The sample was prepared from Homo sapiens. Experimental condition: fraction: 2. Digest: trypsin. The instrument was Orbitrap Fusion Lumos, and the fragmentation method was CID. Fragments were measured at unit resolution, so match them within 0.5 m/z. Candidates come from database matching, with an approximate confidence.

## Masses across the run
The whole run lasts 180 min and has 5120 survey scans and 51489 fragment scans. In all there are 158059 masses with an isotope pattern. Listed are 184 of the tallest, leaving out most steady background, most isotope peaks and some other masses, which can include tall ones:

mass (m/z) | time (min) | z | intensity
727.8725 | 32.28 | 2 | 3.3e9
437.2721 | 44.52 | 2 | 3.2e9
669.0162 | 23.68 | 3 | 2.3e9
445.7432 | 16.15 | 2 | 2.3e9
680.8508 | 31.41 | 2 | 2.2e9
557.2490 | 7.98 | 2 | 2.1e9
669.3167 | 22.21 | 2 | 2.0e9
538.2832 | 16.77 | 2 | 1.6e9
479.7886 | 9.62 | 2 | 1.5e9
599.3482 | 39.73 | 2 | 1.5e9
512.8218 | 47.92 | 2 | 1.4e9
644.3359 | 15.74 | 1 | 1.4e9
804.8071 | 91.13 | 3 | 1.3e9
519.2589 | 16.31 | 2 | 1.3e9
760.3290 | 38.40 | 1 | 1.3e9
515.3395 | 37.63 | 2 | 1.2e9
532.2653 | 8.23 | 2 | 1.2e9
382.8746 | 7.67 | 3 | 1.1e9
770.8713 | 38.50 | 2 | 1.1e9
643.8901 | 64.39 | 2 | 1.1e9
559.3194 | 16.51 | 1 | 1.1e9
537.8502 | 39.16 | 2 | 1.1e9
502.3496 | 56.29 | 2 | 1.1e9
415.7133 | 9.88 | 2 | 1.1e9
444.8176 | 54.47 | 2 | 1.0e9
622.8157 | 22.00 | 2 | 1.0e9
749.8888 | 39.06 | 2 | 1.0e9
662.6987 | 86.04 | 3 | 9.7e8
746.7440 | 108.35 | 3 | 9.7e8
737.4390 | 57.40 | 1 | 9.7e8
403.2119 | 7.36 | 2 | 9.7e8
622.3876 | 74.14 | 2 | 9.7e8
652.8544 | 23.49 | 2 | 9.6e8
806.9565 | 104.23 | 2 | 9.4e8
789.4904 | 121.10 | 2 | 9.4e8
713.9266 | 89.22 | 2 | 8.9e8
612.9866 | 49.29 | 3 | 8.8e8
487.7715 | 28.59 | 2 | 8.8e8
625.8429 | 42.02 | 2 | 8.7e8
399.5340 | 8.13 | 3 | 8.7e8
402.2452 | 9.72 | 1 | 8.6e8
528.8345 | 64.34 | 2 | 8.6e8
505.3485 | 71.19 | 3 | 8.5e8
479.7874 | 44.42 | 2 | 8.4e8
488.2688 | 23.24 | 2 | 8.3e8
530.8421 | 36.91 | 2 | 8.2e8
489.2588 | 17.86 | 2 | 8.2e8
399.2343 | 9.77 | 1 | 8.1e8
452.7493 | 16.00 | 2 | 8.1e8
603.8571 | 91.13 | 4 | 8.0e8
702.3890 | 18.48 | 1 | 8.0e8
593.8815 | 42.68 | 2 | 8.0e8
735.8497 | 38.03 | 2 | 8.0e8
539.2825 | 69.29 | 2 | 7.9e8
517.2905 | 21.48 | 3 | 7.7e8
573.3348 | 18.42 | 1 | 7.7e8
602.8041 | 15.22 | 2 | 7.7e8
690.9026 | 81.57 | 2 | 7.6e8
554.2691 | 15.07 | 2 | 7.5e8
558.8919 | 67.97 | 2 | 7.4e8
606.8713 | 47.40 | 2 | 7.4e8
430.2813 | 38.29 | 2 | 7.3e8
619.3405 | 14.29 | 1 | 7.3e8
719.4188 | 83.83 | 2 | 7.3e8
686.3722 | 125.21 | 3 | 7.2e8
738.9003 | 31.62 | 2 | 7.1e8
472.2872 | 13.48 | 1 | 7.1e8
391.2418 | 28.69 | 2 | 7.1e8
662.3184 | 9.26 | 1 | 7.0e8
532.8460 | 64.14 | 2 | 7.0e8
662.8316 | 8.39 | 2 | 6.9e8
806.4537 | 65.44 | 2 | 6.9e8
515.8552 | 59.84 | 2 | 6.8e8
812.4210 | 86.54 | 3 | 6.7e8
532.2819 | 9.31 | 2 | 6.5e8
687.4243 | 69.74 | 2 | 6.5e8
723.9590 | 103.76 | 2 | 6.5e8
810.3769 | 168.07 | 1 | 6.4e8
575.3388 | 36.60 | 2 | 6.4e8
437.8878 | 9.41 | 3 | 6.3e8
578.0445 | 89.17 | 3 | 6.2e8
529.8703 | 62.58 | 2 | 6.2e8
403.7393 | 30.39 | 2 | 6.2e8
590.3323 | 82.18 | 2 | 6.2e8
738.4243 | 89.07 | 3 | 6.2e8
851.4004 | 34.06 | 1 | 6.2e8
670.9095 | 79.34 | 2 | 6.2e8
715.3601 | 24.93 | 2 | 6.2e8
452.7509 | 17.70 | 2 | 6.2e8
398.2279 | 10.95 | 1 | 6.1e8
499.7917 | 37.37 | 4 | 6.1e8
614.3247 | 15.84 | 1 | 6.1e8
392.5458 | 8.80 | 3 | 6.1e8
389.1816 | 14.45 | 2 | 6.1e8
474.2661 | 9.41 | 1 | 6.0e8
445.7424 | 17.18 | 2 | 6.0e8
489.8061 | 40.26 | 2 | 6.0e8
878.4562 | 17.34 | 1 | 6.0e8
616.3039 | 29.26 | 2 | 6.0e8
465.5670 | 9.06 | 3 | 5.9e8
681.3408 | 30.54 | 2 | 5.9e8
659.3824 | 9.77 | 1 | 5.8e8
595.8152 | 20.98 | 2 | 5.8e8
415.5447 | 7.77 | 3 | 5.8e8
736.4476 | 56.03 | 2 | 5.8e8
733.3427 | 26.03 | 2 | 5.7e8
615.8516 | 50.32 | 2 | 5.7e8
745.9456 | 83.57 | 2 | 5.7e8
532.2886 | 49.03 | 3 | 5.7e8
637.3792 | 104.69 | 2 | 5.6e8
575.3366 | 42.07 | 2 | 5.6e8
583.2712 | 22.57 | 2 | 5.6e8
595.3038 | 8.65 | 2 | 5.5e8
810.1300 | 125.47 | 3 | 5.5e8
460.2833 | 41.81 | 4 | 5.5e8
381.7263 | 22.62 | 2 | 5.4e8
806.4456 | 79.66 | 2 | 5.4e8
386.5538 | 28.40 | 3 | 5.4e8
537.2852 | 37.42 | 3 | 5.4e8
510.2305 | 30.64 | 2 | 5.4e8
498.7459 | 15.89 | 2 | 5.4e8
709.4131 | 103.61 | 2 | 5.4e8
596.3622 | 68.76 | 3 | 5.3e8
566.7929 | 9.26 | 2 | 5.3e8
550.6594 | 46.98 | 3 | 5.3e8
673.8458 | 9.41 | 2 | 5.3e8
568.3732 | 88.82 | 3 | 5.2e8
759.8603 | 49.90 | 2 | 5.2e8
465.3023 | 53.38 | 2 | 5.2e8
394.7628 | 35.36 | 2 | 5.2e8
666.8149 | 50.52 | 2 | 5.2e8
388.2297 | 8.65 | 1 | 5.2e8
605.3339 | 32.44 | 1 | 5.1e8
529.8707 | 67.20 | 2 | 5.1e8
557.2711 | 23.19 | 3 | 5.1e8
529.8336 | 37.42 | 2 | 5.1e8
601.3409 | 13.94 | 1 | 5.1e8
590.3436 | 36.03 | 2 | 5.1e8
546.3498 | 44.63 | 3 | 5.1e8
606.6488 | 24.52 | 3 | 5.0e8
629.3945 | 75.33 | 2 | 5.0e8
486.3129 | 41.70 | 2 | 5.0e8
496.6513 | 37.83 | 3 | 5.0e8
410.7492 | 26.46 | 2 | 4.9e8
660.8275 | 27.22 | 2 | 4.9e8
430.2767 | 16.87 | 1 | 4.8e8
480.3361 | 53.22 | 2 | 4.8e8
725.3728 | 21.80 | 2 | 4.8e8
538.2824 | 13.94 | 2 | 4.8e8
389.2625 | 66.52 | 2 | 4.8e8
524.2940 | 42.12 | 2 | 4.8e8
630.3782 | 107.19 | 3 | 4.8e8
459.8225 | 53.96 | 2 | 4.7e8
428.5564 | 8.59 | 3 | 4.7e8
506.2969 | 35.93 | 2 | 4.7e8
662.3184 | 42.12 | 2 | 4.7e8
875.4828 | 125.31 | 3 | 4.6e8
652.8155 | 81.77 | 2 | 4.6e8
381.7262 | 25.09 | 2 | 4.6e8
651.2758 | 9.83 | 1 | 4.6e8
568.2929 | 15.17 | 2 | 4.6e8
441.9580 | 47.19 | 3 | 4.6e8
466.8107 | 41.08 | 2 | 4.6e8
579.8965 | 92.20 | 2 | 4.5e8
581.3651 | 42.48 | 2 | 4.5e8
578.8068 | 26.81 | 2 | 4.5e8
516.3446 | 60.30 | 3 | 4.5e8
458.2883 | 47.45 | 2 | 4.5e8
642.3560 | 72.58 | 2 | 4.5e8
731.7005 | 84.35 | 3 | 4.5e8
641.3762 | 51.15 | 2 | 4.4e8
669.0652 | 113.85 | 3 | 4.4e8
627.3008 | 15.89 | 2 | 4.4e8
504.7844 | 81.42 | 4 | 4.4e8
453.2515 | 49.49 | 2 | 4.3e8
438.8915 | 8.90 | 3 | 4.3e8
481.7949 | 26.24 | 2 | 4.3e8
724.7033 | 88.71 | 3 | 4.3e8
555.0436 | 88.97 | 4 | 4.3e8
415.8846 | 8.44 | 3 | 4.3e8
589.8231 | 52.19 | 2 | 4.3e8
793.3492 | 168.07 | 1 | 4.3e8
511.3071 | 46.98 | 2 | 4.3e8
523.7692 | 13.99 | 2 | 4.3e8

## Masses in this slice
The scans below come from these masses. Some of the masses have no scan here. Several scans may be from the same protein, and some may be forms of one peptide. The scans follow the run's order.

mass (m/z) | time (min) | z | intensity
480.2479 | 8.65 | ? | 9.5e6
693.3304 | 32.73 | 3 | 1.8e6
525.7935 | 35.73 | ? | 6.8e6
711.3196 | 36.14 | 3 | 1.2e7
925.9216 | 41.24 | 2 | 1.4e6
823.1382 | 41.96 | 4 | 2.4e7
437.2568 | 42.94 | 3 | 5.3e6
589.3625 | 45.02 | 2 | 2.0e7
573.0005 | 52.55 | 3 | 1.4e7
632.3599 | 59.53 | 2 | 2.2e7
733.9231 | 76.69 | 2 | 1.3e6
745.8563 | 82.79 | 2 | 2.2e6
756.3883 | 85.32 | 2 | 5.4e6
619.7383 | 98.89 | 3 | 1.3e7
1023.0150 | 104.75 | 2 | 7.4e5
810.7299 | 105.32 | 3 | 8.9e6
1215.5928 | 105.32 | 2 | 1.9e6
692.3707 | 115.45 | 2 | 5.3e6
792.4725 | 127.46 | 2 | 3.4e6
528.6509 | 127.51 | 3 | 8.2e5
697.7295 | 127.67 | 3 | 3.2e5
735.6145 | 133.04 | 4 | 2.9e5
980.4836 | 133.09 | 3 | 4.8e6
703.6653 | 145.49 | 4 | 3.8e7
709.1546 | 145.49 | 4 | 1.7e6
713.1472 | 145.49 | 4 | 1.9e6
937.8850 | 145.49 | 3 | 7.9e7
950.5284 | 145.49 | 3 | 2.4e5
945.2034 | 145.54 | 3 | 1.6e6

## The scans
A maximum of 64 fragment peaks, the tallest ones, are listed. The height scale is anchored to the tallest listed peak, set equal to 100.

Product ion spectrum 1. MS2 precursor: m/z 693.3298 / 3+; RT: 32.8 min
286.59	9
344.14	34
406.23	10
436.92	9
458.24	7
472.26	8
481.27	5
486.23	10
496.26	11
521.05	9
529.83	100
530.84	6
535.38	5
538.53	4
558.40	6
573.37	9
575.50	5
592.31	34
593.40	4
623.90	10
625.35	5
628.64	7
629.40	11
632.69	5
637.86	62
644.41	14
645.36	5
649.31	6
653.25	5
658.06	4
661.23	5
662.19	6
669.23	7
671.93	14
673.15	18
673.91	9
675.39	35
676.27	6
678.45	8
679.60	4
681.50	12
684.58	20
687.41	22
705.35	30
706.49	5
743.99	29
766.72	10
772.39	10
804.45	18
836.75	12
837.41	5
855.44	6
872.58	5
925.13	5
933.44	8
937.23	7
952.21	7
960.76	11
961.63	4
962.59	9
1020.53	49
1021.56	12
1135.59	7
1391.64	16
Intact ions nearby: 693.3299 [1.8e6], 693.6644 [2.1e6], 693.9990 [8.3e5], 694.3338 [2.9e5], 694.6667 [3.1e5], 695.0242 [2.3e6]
Assignment: (tmt)-ARDDGQADSEVLGEC(cam)AR
Reliability: almost certain
Interpreted peaks: 286.59 (b3^2+); 344.14 (b4^2+); 406.23 (y3); 436.92 (b6^2+); 458.24 (y8-H2O^2+); 472.26 (b7^2+); 521.05 (b8-H2O^2+); 529.83 (b8^2+); 535.38 (y4); 573.37 (b9^2+); 592.31 (y5); 593.40 (y5 iso1); 637.86 (b10^2+); 678.45 (b11-H2O^2+); 705.35 (y6); 706.49 (y6 iso1); 743.99 (b12^2+); 772.39 (b13^2+); 804.45 (y7); 836.75 (b14^2+); 855.44 (b6-NH3); 872.58 (b6); 933.44 (y8); 1020.53 (y9); 1021.56 (y9 iso1); 1135.59 (y10); 1391.64 (y13)

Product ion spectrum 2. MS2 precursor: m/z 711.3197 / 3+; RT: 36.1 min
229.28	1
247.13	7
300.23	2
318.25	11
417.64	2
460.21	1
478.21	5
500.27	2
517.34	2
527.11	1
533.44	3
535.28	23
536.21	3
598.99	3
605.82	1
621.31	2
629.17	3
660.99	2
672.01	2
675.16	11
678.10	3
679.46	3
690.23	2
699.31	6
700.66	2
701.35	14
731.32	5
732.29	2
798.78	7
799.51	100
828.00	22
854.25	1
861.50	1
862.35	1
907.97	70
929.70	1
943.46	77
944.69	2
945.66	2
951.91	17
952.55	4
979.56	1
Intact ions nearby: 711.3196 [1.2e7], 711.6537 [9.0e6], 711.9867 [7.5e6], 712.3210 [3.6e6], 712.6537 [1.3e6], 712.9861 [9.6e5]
Assignment: no peptide assigned

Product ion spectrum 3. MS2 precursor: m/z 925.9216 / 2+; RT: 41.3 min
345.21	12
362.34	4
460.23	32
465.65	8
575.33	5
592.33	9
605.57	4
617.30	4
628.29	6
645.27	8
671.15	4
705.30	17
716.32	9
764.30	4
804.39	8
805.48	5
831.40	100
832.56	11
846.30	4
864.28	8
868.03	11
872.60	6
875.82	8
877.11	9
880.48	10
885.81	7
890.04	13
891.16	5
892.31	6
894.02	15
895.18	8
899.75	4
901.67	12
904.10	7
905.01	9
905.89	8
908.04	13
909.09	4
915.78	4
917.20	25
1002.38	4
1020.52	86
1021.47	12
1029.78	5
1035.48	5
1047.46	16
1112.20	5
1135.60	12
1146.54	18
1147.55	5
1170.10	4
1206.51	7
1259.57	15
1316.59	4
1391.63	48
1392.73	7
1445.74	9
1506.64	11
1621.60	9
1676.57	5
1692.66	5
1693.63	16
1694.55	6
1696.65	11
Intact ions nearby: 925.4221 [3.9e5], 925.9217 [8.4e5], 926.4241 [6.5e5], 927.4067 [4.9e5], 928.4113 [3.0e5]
Against scan 1, the neutral mass is about 227.14 Da lighter. Shared peaks include that scan's y5, y6, y7, y9, y10 and y13. Shifted by that mass: that scan's b6 to 645.27 (b4 here).
Assignment: (tmt)-DDGQADSEVLGEC(cam)AR
Reliability: almost certain
Interpreted peaks: 345.21 (b1); 460.23 (b2); 575.33 (y5-NH3); 592.33 (y5); 617.30 (a4); 628.29 (b4-NH3); 645.27 (b4); 705.30 (y6); 716.32 (b5); 804.39 (y7); 805.48 (y7 iso1); 831.40 (b6); 832.56 (b6 iso1); 917.20 (precursor-H2O^2+); 1020.52 (y9); 1021.47 (y9 iso1); 1047.46 (b8); 1135.60 (y10); 1146.54 (b9); 1147.55 (b9 iso1); 1206.51 (y11); 1259.57 (b10); 1391.63 (y13); 1392.73 (y13 iso1); 1445.74 (b12); 1506.64 (y14)

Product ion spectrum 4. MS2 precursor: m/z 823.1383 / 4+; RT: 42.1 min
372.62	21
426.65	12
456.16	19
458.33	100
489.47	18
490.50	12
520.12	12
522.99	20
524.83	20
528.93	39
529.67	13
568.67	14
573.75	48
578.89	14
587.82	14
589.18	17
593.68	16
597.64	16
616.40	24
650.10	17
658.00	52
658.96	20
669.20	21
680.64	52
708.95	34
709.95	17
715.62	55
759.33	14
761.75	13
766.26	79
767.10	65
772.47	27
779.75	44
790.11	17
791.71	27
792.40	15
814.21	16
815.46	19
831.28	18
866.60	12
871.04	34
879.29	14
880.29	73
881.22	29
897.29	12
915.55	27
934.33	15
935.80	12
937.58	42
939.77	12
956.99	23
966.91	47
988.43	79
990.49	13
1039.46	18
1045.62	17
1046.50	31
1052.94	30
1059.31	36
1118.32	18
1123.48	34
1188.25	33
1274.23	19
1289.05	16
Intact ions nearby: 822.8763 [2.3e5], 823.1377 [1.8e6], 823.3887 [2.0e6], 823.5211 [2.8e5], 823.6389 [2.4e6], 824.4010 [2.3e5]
Assignment: (tmt)-VREEGDEEGEGDEAEDEEQRGPELK(tmt)
Reliability: almost certain
Interpreted peaks: 372.62 (b4^2+); 458.33 (b6^2+); 489.47 (y2); 522.99 (b7^2+); 528.93 (y7^2+); 593.68 (y8^2+); 658.00 (y9^2+); 680.64 (b10^2+); 708.95 (b11^2+); 715.62 (y4); 766.26 (b12^2+); 772.47 (y5); 815.46 (y12^2+); 866.60 (b14^2+); 880.29 (y13^2+); 915.55 (b6); 937.58 (y14^2+); 988.43 (b16^2+); 1052.94 (b17^2+); 1059.31 (y17^2+); 1123.48 (y18^2+); 1188.25 (y19^2+); 1274.23 (y21^2+)

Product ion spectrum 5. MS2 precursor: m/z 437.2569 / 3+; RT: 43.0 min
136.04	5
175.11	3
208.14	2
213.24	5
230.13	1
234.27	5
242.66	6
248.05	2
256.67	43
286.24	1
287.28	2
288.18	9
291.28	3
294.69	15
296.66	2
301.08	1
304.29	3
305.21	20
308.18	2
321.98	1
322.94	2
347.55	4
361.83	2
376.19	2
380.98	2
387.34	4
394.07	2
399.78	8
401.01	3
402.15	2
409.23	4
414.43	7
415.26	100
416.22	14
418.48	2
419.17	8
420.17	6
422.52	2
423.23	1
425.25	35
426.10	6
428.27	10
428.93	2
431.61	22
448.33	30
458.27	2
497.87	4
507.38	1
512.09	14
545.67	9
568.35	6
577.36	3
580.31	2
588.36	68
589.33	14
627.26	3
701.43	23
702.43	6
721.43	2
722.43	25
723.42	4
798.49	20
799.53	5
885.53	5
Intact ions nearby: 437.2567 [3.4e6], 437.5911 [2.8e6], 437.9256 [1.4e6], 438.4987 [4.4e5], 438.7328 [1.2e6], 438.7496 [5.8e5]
Assignment: (tmt)-GQPPLYHLR
Reliability: almost certain
Interpreted peaks: 136.04 (imm. Y); 175.11 (y1); 213.24 (y3^2+); 256.67 (b3^2+); 287.28 (b1); 288.18 (y2); 294.69 (y4^2+); 305.21 (b4^2+); 361.83 (b5^2+); 387.34 (a2); 399.78 (y6^2+); 415.26 (b2); 416.22 (b2 iso1); 425.25 (y3); 426.10 (y3 iso1); 431.61 (precursor-H2O^3+); 448.33 (y7^2+); 512.09 (b7^2+ or y8^2+); 568.35 (b8^2+); 588.36 (y4); 589.33 (y4 iso1); 701.43 (y5); 702.43 (y5 iso1); 722.43 (b5); 723.42 (b5 iso1); 798.49 (y6); 799.53 (y6 iso1); 885.53 (b6)

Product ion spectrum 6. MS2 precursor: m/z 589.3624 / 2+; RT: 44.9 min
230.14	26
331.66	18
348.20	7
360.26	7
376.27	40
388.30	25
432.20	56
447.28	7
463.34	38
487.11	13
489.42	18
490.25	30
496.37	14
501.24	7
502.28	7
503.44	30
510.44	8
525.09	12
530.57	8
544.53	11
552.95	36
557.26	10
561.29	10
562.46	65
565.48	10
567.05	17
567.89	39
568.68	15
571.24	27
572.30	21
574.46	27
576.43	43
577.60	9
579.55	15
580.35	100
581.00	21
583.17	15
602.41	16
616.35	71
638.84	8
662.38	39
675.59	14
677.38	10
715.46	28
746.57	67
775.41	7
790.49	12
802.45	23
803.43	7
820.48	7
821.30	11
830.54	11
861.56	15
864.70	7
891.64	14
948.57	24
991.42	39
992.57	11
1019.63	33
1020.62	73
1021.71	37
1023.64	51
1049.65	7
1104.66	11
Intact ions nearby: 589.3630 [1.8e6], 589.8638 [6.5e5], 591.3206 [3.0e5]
Assignment: (tmt)-SDAVLSK(tmt)
Reliability: highly likely
Interpreted peaks: 376.27 (y1); 432.20 (b2); 463.34 (y2); 503.44 (b3); 576.43 (y3); 577.60 (y3 iso1); 580.35 (precursor-H2O^2+); 602.41 (b4); 675.59 (y4); 715.46 (b5); 746.57 (y5); 802.45 (b6); 803.43 (b6 iso1); 861.56 (y6)

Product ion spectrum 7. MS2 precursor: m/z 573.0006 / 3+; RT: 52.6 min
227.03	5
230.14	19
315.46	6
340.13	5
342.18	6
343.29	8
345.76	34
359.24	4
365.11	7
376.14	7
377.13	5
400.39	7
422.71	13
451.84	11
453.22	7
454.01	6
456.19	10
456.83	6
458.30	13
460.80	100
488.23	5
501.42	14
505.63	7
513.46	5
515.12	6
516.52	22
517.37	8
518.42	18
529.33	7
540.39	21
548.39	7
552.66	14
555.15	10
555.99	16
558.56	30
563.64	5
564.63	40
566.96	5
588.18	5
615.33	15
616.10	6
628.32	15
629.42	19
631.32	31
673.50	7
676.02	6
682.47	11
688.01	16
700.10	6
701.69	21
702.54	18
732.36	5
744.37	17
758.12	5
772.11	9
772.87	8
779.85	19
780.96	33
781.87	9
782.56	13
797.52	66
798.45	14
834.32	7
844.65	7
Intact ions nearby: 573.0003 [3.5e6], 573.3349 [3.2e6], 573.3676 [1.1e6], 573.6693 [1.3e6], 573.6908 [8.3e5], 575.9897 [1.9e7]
Assignment: (tmt)-LLPEDTETGK(tmt)R
Reliability: highly likely
Interpreted peaks: 343.29 (b1); 345.76 (y4^2+ or y7^3+); 456.19 (b2); 460.80 (y6^2+); 518.42 (y7^2+); 555.99 (b8-H2O^2+); 564.63 (b8^2+); 631.32 (y9^2+); 682.47 (b4); 688.01 (y10^2+); 772.11 (b10^2+); 797.52 (b5); 798.45 (b5 iso1)

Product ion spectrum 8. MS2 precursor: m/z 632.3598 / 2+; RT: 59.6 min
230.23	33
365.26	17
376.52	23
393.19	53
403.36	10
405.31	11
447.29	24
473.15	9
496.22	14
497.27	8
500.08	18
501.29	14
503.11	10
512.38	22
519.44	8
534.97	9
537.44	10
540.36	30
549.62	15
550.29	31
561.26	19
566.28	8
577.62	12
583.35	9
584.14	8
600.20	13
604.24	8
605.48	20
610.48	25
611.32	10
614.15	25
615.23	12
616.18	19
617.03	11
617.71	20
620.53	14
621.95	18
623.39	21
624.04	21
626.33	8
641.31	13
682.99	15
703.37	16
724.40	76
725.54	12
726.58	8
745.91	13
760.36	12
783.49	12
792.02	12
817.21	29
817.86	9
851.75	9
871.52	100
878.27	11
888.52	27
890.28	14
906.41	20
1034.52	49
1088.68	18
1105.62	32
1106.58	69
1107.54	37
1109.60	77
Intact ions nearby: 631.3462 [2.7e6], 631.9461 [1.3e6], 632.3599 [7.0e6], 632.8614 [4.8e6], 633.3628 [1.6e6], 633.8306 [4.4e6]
Assignment: (tmt)-ENC(cam)LAAK(tmt)
Reliability: less likely
Interpreted peaks: 376.52 (y1); 447.29 (y2); 473.15 (b2); 616.18 (b3-NH3); 623.39 (precursor-H2O^2+); 888.52 (b6)

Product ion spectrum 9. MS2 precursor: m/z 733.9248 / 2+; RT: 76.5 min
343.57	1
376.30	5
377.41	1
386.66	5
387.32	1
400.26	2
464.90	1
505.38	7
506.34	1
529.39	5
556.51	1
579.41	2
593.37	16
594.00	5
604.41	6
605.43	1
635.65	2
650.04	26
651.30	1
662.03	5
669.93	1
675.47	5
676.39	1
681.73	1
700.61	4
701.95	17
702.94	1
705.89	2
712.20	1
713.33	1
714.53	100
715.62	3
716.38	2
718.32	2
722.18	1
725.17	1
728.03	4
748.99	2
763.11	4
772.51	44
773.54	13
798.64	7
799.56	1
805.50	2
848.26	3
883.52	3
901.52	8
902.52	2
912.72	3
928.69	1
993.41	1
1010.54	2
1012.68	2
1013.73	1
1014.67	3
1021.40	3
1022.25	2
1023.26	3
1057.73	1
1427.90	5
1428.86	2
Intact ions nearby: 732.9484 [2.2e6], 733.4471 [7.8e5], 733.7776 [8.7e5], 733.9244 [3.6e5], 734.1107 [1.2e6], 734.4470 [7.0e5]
Assignment: no peptide assigned

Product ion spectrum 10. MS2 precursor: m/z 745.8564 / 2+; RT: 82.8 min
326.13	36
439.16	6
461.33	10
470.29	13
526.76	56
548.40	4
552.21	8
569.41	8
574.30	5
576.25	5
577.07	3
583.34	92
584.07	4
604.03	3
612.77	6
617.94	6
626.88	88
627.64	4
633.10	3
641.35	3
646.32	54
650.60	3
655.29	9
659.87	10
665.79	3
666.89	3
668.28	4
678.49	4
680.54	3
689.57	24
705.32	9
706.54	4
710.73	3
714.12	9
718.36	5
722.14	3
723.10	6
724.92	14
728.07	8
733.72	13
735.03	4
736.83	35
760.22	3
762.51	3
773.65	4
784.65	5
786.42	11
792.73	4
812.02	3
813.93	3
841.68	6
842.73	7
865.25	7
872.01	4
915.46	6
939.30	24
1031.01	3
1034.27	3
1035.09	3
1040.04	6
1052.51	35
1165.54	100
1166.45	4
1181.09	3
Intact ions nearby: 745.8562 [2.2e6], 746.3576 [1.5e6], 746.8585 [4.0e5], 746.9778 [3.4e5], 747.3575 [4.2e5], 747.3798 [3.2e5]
Assignment: (tmt)-SQMESM(ox)LISGY
Reliability: almost certain
Interpreted peaks: 326.13 (y3); 439.16 (y4); 548.40 (a3); 552.21 (y5); 576.25 (b3); 705.32 (b4); 736.83 (precursor-H2O^2+); 786.42 (y7); 915.46 (y8); 939.30 (b6); 1052.51 (b7); 1165.54 (b8); 1166.45 (b8 iso1)

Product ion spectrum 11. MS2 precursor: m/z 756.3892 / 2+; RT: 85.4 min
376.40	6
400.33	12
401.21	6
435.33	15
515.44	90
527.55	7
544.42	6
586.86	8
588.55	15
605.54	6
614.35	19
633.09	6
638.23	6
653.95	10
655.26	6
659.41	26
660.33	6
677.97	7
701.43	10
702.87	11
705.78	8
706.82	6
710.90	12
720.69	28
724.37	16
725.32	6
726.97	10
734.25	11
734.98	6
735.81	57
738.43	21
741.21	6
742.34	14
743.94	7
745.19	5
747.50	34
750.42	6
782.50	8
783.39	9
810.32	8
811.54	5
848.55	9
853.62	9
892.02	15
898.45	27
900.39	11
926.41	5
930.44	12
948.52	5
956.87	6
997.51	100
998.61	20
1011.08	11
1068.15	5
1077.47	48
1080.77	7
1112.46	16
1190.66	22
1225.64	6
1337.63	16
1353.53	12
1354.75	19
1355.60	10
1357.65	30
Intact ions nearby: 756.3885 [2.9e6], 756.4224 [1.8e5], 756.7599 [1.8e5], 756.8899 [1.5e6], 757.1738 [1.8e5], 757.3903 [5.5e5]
Assignment: (tmt)-GLDVSSC(cam)EIFR
Reliability: almost certain
Interpreted peaks: 400.33 (b2); 435.33 (y3); 515.44 (b3); 614.35 (b4); 701.43 (b5); 724.37 (y5); 725.32 (y5 iso1); 747.50 (precursor-H2O^2+); 898.45 (y7); 930.44 (b7-H2O); 948.52 (b7); 997.51 (y8); 998.61 (y8 iso1); 1077.47 (b8); 1112.46 (y9); 1190.66 (b9); 1225.64 (y10); 1337.63 (b10)

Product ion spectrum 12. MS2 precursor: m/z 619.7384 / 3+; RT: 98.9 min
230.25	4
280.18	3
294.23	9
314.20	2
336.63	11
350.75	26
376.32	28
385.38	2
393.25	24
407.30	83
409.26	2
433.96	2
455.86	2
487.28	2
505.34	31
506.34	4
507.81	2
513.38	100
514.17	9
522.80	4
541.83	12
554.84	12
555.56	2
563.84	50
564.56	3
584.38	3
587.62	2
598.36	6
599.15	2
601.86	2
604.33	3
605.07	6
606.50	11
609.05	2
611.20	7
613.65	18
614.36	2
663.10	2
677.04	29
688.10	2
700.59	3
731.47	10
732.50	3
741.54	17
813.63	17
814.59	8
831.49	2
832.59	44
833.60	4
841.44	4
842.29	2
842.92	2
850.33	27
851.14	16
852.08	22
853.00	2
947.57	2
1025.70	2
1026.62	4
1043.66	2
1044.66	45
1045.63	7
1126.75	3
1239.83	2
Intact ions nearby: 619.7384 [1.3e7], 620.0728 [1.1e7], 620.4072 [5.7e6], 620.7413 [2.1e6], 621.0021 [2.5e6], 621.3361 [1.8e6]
Assignment: (tmt)-K(tmt)LLPDTILEK(tmt)
Reliability: almost certain
Interpreted peaks: 294.23 (b1^2+); 350.75 (b2^2+); 376.32 (y1); 407.30 (b3^2+); 505.34 (y2); 506.34 (y2 iso1); 513.38 (b5^2+); 522.80 (y7^2+); 554.84 (b6-H2O^2+); 563.84 (b6^2+); 677.04 (b8^2+); 700.59 (b2); 731.47 (y4); 741.54 (b9^2+); 813.63 (b3); 832.59 (y5); 833.60 (y5 iso1); 947.57 (y6); 1025.70 (b5); 1026.62 (y7-H2O); 1044.66 (y7); 1045.63 (y7 iso1); 1126.75 (b6); 1239.83 (b7)

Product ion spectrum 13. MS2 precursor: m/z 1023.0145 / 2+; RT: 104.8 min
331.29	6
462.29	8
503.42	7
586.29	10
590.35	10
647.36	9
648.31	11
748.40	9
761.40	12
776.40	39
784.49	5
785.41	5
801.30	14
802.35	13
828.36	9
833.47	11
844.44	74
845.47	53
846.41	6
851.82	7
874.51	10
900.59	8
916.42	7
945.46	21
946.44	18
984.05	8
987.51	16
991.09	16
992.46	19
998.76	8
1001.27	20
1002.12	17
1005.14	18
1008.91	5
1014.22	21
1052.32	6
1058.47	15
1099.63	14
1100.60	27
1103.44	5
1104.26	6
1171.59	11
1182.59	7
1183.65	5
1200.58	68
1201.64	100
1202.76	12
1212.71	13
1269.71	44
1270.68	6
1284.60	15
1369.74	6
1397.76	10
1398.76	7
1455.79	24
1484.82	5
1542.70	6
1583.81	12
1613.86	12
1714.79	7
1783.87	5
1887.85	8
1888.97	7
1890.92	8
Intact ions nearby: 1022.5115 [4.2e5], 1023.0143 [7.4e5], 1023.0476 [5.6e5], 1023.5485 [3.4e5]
Assignment: (tmt)-WM(ox)LVGAPWDGPSGDRR
Reliability: less likely
Other possibilities: (tmt)-QDDHGYISREFHRR, less likely
Interpreted peaks for the first candidate: 331.29 (y2); 503.42 (y4); 590.35 (y5); 648.31 (a3); 1014.22 (precursor-H2O^2+); 1369.74 (y13); 1455.79 (b11); 1542.70 (b12); 1714.79 (b14)

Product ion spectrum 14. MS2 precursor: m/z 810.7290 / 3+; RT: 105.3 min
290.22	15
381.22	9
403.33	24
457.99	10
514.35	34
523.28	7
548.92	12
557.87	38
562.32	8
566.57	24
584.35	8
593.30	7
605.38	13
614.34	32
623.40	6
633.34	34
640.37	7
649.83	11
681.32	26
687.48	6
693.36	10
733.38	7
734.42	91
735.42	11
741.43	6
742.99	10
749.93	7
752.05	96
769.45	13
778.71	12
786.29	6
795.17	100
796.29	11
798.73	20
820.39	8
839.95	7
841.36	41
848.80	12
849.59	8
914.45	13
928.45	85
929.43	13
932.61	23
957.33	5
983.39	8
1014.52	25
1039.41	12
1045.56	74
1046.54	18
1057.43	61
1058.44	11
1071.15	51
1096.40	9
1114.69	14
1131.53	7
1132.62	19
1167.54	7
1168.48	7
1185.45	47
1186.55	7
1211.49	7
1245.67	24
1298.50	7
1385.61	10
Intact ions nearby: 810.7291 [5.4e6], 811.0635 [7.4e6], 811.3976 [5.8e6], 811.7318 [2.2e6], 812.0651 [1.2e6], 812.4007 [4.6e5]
Assignment: (tmt)-NAFATPTISLQESC(cam)DYLDR
Reliability: almost certain
Interpreted peaks: 290.22 (y2); 403.33 (y3); 523.28 (b8^2+); 557.87 (b9-H2O^2+); 562.32 (b3); 584.35 (y9-H2O^2+); 593.30 (y9^2+); 605.38 (a4); 614.34 (b10-H2O^2+); 623.40 (b10^2+); 633.34 (b4); 649.83 (y10^2+); 681.32 (y5); 687.48 (b11^2+); 693.36 (y11^2+); 734.42 (b5); 735.42 (b5 iso1); 742.99 (b12-H2O^2+); 749.93 (y12^2+); 752.05 (b12^2+); 795.17 (b13^2+); 839.95 (y14-H2O^2+); 841.36 (y6); 848.80 (y14^2+); 914.45 (b7-H2O); 928.45 (y7); 929.43 (y7 iso1); 932.61 (b7); 1014.52 (b16^2+); 1039.41 (y8-H2O); 1045.56 (b8); 1046.54 (b8 iso1); 1057.43 (y8); 1058.44 (y8 iso1); 1071.15 (b17^2+); 1132.62 (b9); 1167.54 (y9-H2O); 1168.48 (y9-NH3); 1185.45 (y9); 1186.55 (y9 iso1); 1245.67 (b10); 1298.50 (y10); 1385.61 (y11)

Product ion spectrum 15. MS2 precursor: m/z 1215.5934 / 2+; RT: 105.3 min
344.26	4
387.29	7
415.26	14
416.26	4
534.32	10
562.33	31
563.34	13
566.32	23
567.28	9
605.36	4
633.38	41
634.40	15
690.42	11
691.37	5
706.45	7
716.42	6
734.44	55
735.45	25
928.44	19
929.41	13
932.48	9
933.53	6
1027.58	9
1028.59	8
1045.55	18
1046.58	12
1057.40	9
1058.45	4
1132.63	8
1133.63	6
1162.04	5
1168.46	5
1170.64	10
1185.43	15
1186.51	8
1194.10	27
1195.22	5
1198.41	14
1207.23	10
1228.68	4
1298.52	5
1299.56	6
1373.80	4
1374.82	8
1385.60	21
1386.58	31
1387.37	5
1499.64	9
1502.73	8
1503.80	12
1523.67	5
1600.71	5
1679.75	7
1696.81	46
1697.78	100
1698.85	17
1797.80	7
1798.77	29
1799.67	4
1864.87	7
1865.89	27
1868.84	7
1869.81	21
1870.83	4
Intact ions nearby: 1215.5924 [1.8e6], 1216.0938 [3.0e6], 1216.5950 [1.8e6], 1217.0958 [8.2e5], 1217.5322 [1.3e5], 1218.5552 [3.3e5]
Same neutral mass as scan 14, in a different charge state and at about the same time. Recurring here: that scan's b7, b8, b9, y7, y8, y9, y10 and y11.
Assignment: (tmt)-NAFATPTISLQESC(cam)DYLDR
Reliability: almost certain
Interpreted peaks: 344.26 (b1); 387.29 (a2); 415.26 (b2); 416.26 (b2 iso1); 534.32 (a3); 562.33 (b3); 563.34 (b3 iso1); 566.32 (y4); 567.28 (y4 iso1); 605.36 (a4); 633.38 (b4); 634.40 (b4 iso1); 706.45 (a5); 716.42 (b5-H2O); 734.44 (b5); 735.45 (b5 iso1); 928.44 (y7); 929.41 (y7 iso1); 932.48 (b7); 933.53 (b7 iso1); 1027.58 (b8-H2O); 1045.55 (b8); 1046.58 (b8 iso1); 1057.40 (y8); 1058.45 (y8 iso1); 1132.63 (b9); 1133.63 (b9 iso1); 1168.46 (y9-NH3); 1185.43 (y9); 1186.51 (y9 iso1); 1228.68 (b10-NH3); 1298.52 (y10); 1373.80 (b11); 1385.60 (y11); 1502.73 (b12); 1679.75 (y14-NH3); 1696.81 (y14); 1797.80 (y15); 1864.87 (b15); 1868.84 (y16)

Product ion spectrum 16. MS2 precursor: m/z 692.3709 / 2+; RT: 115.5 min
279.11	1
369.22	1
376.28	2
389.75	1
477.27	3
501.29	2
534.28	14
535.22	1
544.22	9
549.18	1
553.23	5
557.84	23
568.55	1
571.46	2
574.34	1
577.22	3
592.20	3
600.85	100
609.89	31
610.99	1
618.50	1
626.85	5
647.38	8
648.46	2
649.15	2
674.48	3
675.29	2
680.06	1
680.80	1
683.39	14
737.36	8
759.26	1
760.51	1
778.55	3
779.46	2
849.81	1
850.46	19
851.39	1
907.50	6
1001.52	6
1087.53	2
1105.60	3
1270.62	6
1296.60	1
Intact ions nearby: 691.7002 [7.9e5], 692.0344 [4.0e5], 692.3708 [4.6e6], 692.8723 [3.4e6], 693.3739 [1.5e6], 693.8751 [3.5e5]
Assignment: (tmt)-QESYLGPTLF
Reliability: almost certain
Interpreted peaks: 477.27 (y4); 534.28 (y5); 535.22 (y5 iso1); 574.34 (b3); 647.38 (y6); 648.46 (y6 iso1); 683.39 (precursor-H2O^2+); 737.36 (b4); 850.46 (b5); 851.39 (b5 iso1); 907.50 (b6); 1087.53 (b8-H2O); 1105.60 (b8)

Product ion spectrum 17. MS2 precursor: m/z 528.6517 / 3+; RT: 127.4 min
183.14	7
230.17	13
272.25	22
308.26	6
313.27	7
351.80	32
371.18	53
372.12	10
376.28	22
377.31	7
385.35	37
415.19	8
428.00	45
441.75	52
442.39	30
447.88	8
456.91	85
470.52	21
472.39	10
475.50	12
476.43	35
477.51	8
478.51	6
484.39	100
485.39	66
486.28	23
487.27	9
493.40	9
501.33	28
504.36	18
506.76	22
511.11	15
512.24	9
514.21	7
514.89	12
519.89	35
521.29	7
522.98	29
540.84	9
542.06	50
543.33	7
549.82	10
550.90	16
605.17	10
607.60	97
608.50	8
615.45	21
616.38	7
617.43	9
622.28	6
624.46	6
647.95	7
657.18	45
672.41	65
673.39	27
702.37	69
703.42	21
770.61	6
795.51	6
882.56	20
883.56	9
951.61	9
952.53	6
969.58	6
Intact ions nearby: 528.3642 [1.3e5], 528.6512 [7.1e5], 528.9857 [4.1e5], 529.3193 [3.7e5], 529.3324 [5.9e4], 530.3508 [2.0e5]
Assignment: (tmt)-SLIEPISMIVPR
Reliability: almost certain
Interpreted peaks: 272.25 (y2); 308.26 (y5^2+); 351.80 (y6^2+); 371.18 (y3); 372.12 (y3 iso1); 441.75 (b6^2+); 447.88 (y8-H2O^2+); 456.91 (y8^2+); 476.43 (b7-H2O^2+); 484.39 (y4); 521.29 (y9^2+); 522.98 (precursor-H2O^3+); 542.06 (b8-H2O^2+); 543.33 (b3); 550.90 (b8^2+); 607.60 (b9^2+); 615.45 (y5); 616.38 (y5 iso1); 647.95 (b10-H2O^2+); 657.18 (b10^2+); 672.41 (b4); 673.39 (b4 iso1); 702.37 (y6); 703.42 (y6 iso1); 882.56 (b6); 883.56 (b6 iso1); 951.61 (b7-H2O); 952.53 (b7-H2O iso1); 969.58 (b7)

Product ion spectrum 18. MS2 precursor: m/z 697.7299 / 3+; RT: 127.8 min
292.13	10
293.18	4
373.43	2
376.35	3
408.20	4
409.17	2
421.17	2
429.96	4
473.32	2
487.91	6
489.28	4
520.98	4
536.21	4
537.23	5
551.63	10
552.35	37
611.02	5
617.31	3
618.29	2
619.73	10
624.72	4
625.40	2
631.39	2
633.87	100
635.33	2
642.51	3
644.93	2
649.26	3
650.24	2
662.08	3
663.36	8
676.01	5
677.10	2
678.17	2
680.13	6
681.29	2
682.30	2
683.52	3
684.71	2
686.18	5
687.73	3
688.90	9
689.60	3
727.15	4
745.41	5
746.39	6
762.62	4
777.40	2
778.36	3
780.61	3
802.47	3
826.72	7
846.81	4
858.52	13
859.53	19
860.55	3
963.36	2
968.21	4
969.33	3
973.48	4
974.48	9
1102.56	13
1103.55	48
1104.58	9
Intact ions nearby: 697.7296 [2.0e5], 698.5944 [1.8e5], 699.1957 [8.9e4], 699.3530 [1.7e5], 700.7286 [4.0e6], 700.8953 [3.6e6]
Assignment: (tmt)-EEEELLK(tmt)EQEK(tmt)
Reliability: highly likely
Interpreted peaks: 376.35 (y1); 551.63 (y5-H2O^2+); 617.31 (b3); 633.87 (y3); 746.39 (b4); 762.62 (y4); 858.52 (b10^2+); 859.53 (b5); 860.55 (b5 iso1)

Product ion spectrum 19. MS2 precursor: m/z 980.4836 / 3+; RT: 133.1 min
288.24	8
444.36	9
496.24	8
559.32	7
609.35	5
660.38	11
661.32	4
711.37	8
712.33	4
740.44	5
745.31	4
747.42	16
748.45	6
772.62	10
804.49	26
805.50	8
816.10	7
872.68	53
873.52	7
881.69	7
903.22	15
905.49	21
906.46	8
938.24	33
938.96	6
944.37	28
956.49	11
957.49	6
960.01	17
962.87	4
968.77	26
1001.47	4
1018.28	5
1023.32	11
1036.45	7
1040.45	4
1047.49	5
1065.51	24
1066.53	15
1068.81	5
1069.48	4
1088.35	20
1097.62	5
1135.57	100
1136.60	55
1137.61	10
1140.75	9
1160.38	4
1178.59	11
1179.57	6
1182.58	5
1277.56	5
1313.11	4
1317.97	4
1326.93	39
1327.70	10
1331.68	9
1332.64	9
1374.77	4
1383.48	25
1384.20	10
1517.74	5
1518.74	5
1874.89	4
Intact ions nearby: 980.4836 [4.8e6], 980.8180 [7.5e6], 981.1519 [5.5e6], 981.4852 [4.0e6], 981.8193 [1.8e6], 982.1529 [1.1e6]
Assignment: (tmt)-AESIDC(cam)MVPVTESLLC(cam)TGSTDGVIR
Reliability: almost certain
Interpreted peaks: 288.24 (y2); 444.36 (y4); 559.32 (y5); 660.38 (y6); 661.32 (y6 iso1); 747.42 (y7); 748.45 (y7 iso1); 772.62 (b12-H2O^2+); 804.49 (y8); 805.50 (y8 iso1); 816.10 (b13-H2O^2+); 872.68 (b14-H2O^2+); 881.69 (b14^2+); 903.22 (y17^2+); 905.49 (y9 or b6); 938.24 (b15^2+); 1036.45 (b7); 1047.49 (y10-H2O); 1065.51 (y10); 1066.53 (y10 iso1); 1068.81 (b17^2+); 1135.57 (b8); 1136.60 (b8 iso1); 1140.75 (b19^2+); 1178.59 (y11); 1179.57 (y11 iso1); 1326.93 (b23^2+); 1331.68 (b10); 1332.64 (b10 iso1); 1383.48 (b24^2+); 1874.89 (b15)

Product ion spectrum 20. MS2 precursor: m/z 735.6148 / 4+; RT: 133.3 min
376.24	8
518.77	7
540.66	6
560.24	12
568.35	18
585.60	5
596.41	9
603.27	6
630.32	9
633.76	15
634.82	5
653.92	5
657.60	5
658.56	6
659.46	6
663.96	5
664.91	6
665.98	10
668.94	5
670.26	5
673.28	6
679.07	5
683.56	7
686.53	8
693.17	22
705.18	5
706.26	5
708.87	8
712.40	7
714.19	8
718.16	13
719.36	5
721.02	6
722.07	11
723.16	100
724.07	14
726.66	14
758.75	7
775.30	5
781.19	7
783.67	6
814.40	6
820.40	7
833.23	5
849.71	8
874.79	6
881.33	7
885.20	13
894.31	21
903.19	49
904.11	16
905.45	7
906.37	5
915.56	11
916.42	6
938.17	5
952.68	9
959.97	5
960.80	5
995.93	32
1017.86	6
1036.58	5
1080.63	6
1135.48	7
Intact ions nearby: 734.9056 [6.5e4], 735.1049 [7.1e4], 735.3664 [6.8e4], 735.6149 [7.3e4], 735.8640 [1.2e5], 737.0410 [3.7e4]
Same neutral mass as scan 19, in a different charge state and at about the same time. Shared peaks include scan 19's b7, b8 and y17^2+.
Assignment: (tmt)-AESIDC(cam)MVPVTESLLC(cam)TGSTDGVIR
Reliability: about even
Interpreted peaks: 568.35 (b8^2+); 630.32 (b4); 903.19 (y17^2+); 952.68 (y18^2+); 1036.58 (b7); 1135.48 (b8)

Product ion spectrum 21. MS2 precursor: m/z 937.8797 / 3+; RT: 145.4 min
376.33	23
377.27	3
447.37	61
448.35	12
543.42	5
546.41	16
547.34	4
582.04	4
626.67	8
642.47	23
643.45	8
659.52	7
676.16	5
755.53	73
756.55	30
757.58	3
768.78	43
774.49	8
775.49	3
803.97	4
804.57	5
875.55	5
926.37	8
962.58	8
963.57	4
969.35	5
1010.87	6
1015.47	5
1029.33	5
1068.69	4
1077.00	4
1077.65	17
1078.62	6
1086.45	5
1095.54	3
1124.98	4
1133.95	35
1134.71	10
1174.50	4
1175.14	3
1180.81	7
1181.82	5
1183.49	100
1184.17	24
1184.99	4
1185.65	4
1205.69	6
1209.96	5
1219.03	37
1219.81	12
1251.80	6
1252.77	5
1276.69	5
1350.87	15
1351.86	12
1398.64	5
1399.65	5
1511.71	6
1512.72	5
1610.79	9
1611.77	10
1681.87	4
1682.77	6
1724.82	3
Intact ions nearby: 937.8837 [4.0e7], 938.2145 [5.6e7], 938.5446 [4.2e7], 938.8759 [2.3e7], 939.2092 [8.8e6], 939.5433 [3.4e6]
Assignment: (tmt)-SLLVIPNTLAVNAAQDSTDLVAK(tmt)
Reliability: almost certain
Interpreted peaks: 376.33 (y1); 377.27 (y1 iso1); 447.37 (y2); 448.35 (y2 iso1); 543.42 (b3); 546.41 (y3); 547.34 (y3 iso1); 642.47 (b4); 643.45 (b4 iso1); 659.52 (y4); 676.16 (b11^2+); 755.53 (b5); 768.78 (b13^2+); 774.49 (y5); 775.49 (y5 iso1); 803.97 (b14^2+); 875.55 (y6); 962.58 (y7); 963.57 (y7 iso1); 1029.33 (y18^2+); 1077.65 (y8); 1078.62 (y8 iso1); 1133.95 (b20^2+); 1180.81 (b9); 1181.82 (b9 iso1); 1183.49 (b21^2+); 1205.69 (y9); 1219.03 (b22^2+); 1251.80 (b10); 1252.77 (b10 iso1); 1276.69 (y10); 1350.87 (b11); 1351.86 (b11 iso1)

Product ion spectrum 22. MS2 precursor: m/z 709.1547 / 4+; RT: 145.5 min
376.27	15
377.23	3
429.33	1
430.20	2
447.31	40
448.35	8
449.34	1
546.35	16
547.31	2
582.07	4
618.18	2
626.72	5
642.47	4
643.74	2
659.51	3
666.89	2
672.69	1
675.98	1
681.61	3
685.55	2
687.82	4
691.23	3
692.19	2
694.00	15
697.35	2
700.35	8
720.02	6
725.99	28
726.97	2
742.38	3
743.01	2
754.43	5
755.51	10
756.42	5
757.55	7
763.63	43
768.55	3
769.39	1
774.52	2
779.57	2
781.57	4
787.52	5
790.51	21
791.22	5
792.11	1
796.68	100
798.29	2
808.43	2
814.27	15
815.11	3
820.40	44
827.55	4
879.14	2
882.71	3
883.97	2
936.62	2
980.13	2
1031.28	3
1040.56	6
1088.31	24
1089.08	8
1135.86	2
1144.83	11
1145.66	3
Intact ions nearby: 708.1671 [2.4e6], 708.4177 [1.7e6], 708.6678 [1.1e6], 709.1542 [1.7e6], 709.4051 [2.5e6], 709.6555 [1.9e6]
Relative to scan 21, the neutral mass is about 21.97 Da heavier. Recurring here: that scan's b5, b13^2+, y1, y2, y3 and y4. Moved by the same mass, divided by the ion's charge: that scan's b20^2+ to 1144.83.
Assignment: (tmt)-SLLVIPNTLAVNAAQDSTDLVAK(tmt) and a sodium ion in place of a proton (+21.982 Da), position not fixed by the fragments
Reliability: highly likely
Interpreted peaks: 376.27 (y1); 377.23 (y1 iso1); 447.31 (y2); 448.35 (y2 iso1); 546.35 (y3); 547.31 (y3 iso1); 659.51 (y4); 666.89 (b11-H2O^2+); 742.38 (y12^2+); 755.51 (b5); 756.42 (b5 iso1); 768.55 (b13^2+); 796.68 (y5 or b21^3+); 827.55 (y14^2+); 1088.31 (b19^2+); 1144.83 (b20^2+)

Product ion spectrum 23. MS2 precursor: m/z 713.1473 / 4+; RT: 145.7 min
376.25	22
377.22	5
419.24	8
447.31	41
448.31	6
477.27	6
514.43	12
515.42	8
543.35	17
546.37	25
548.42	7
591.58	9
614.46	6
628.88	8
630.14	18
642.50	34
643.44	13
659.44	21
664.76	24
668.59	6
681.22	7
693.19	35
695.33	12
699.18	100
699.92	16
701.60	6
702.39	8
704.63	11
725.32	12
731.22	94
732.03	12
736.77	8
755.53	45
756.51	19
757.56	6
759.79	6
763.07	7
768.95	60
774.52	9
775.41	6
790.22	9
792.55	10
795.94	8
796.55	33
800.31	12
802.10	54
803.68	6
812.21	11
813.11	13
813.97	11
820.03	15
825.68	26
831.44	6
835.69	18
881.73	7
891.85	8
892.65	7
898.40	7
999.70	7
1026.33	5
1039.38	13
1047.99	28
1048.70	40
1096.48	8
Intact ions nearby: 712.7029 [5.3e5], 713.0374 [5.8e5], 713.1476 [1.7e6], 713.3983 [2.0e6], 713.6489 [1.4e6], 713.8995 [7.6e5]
Against scan 21, this peptide measures about 37.94 Da heavier. The peaks in common include that scan's b4, b5, b13^2+, y1, y2, y3, y4 and y5. Moved by the same mass, divided by the ion's charge: scan 21's y18^2+ to 1047.99.
Assignment: (tmt)-SLLVIPNTLAVNAAQDSTDLVAK(tmt) and a calcium ion in place of two protons (+37.947 Da), position not fixed by the fragments
Reliability: highly likely
Interpreted peaks: 376.25 (y1); 377.22 (y1 iso1); 447.31 (y2); 448.31 (y2 iso1); 543.35 (b3); 546.37 (y3); 614.46 (a4); 642.50 (b4); 643.44 (b4 iso1); 659.44 (y4); 693.19 (y11^2+); 755.53 (b5); 768.95 (b13^2+); 774.52 (y5); 775.41 (y5 iso1); 800.31 (y13^2+); 835.69 (y14^2+); 999.70 (y17^2+); 1047.99 (y18^2+)

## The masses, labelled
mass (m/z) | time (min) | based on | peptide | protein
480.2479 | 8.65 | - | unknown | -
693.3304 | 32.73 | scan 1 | (tmt)-ARDDGQADSEVLGEC(cam)AR | RNF169
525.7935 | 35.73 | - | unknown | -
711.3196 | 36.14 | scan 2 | unknown | -
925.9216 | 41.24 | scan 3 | (tmt)-DDGQADSEVLGEC(cam)AR | RNF169
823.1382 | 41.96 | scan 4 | (tmt)-VREEGDEEGEGDEAEDEEQRGPELK(tmt) | SUPT6H
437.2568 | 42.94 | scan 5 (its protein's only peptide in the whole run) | (tmt)-GQPPLYHLR | MTX3 (rests on one peptide)
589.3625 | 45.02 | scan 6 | (tmt)-SDAVLSK(tmt) | RAD17
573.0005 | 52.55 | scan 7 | (tmt)-LLPEDTETGK(tmt)R | RNF169
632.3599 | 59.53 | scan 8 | (tmt)-ENC(cam)LAAK(tmt) (only a guess) | RAD17, if the peptide is right
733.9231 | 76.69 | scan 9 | unknown | -
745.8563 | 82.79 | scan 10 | (tmt)-SQMESM(ox)LISGY | TCP1
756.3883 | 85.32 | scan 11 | (tmt)-GLDVSSC(cam)EIFR | CORO2A
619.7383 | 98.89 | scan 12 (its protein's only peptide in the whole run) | (tmt)-K(tmt)LLPDTILEK(tmt) | NOL7 (rests on one peptide)
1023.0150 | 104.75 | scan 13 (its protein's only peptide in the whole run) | (tmt)-WM(ox)LVGAPWDGPSGDRR (only a guess) | ITGA10, if the peptide is right (rests on one peptide)
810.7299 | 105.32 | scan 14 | (tmt)-NAFATPTISLQESC(cam)DYLDR | SUPT6H
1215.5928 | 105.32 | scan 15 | (tmt)-NAFATPTISLQESC(cam)DYLDR | SUPT6H
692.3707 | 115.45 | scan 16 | (tmt)-QESYLGPTLF | ABHD11
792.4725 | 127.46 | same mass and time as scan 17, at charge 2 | (tmt)-SLIEPISMIVPR | CORO2A
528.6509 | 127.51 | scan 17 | (tmt)-SLIEPISMIVPR | CORO2A
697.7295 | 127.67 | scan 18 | (tmt)-EEEELLK(tmt)EQEK(tmt) | PCLO
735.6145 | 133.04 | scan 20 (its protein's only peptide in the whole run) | (tmt)-AESIDC(cam)MVPVTESLLC(cam)TGSTDGVIR (uncertain) | WDR55, if the peptide is right (rests on one peptide)
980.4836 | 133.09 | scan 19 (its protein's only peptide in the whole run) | (tmt)-AESIDC(cam)MVPVTESLLC(cam)TGSTDGVIR | WDR55 (rests on one peptide)
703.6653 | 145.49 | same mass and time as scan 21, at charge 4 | (tmt)-SLLVIPNTLAVNAAQDSTDLVAK(tmt) | TCP1
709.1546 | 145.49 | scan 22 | (tmt)-SLLVIPNTLAVNAAQDSTDLVAK(tmt) + a sodium ion in place of a proton (+21.982 Da) (site open) | TCP1
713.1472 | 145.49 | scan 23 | (tmt)-SLLVIPNTLAVNAAQDSTDLVAK(tmt), carrying a calcium ion in place of two protons (+37.947 Da) at an undetermined site | TCP1
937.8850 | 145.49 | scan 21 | (tmt)-SLLVIPNTLAVNAAQDSTDLVAK(tmt) | TCP1
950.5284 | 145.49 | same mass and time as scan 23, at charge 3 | (tmt)-SLLVIPNTLAVNAAQDSTDLVAK(tmt) plus a calcium ion in place of two protons (+37.947 Da), site not determined | TCP1
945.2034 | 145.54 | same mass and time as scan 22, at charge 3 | (tmt)-SLLVIPNTLAVNAAQDSTDLVAK(tmt) and a sodium ion in place of a proton (+21.982 Da), position not fixed by the fragments | TCP1

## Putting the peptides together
- Scans 1, 3 and 7: 3 peptides of E3 ubiquitin-protein ligase RNF169 (RNF169, Q8NCN4). These scans cover residues 118-134 and 211-221 of its 708 residues.
- Scans 4, 14 and 15: 2 peptides of Transcription elongation factor SPT6 (SUPT6H, Q7KZ85). These scans cover residues 323-341 and 492-516 of its 1726 residues.
- Scans 10, 21, 22 and 23: 2 peptides of T-complex protein 1 subunit alpha (TCP1, P17987). These scans cover residues 204-214 and 444-466 of its 556 residues.
- Scans 11 and 17: 2 peptides of Coronin-2A (CORO2A, Q92828). These scans cover residues 329-339 and 348-359 of its 525 residues.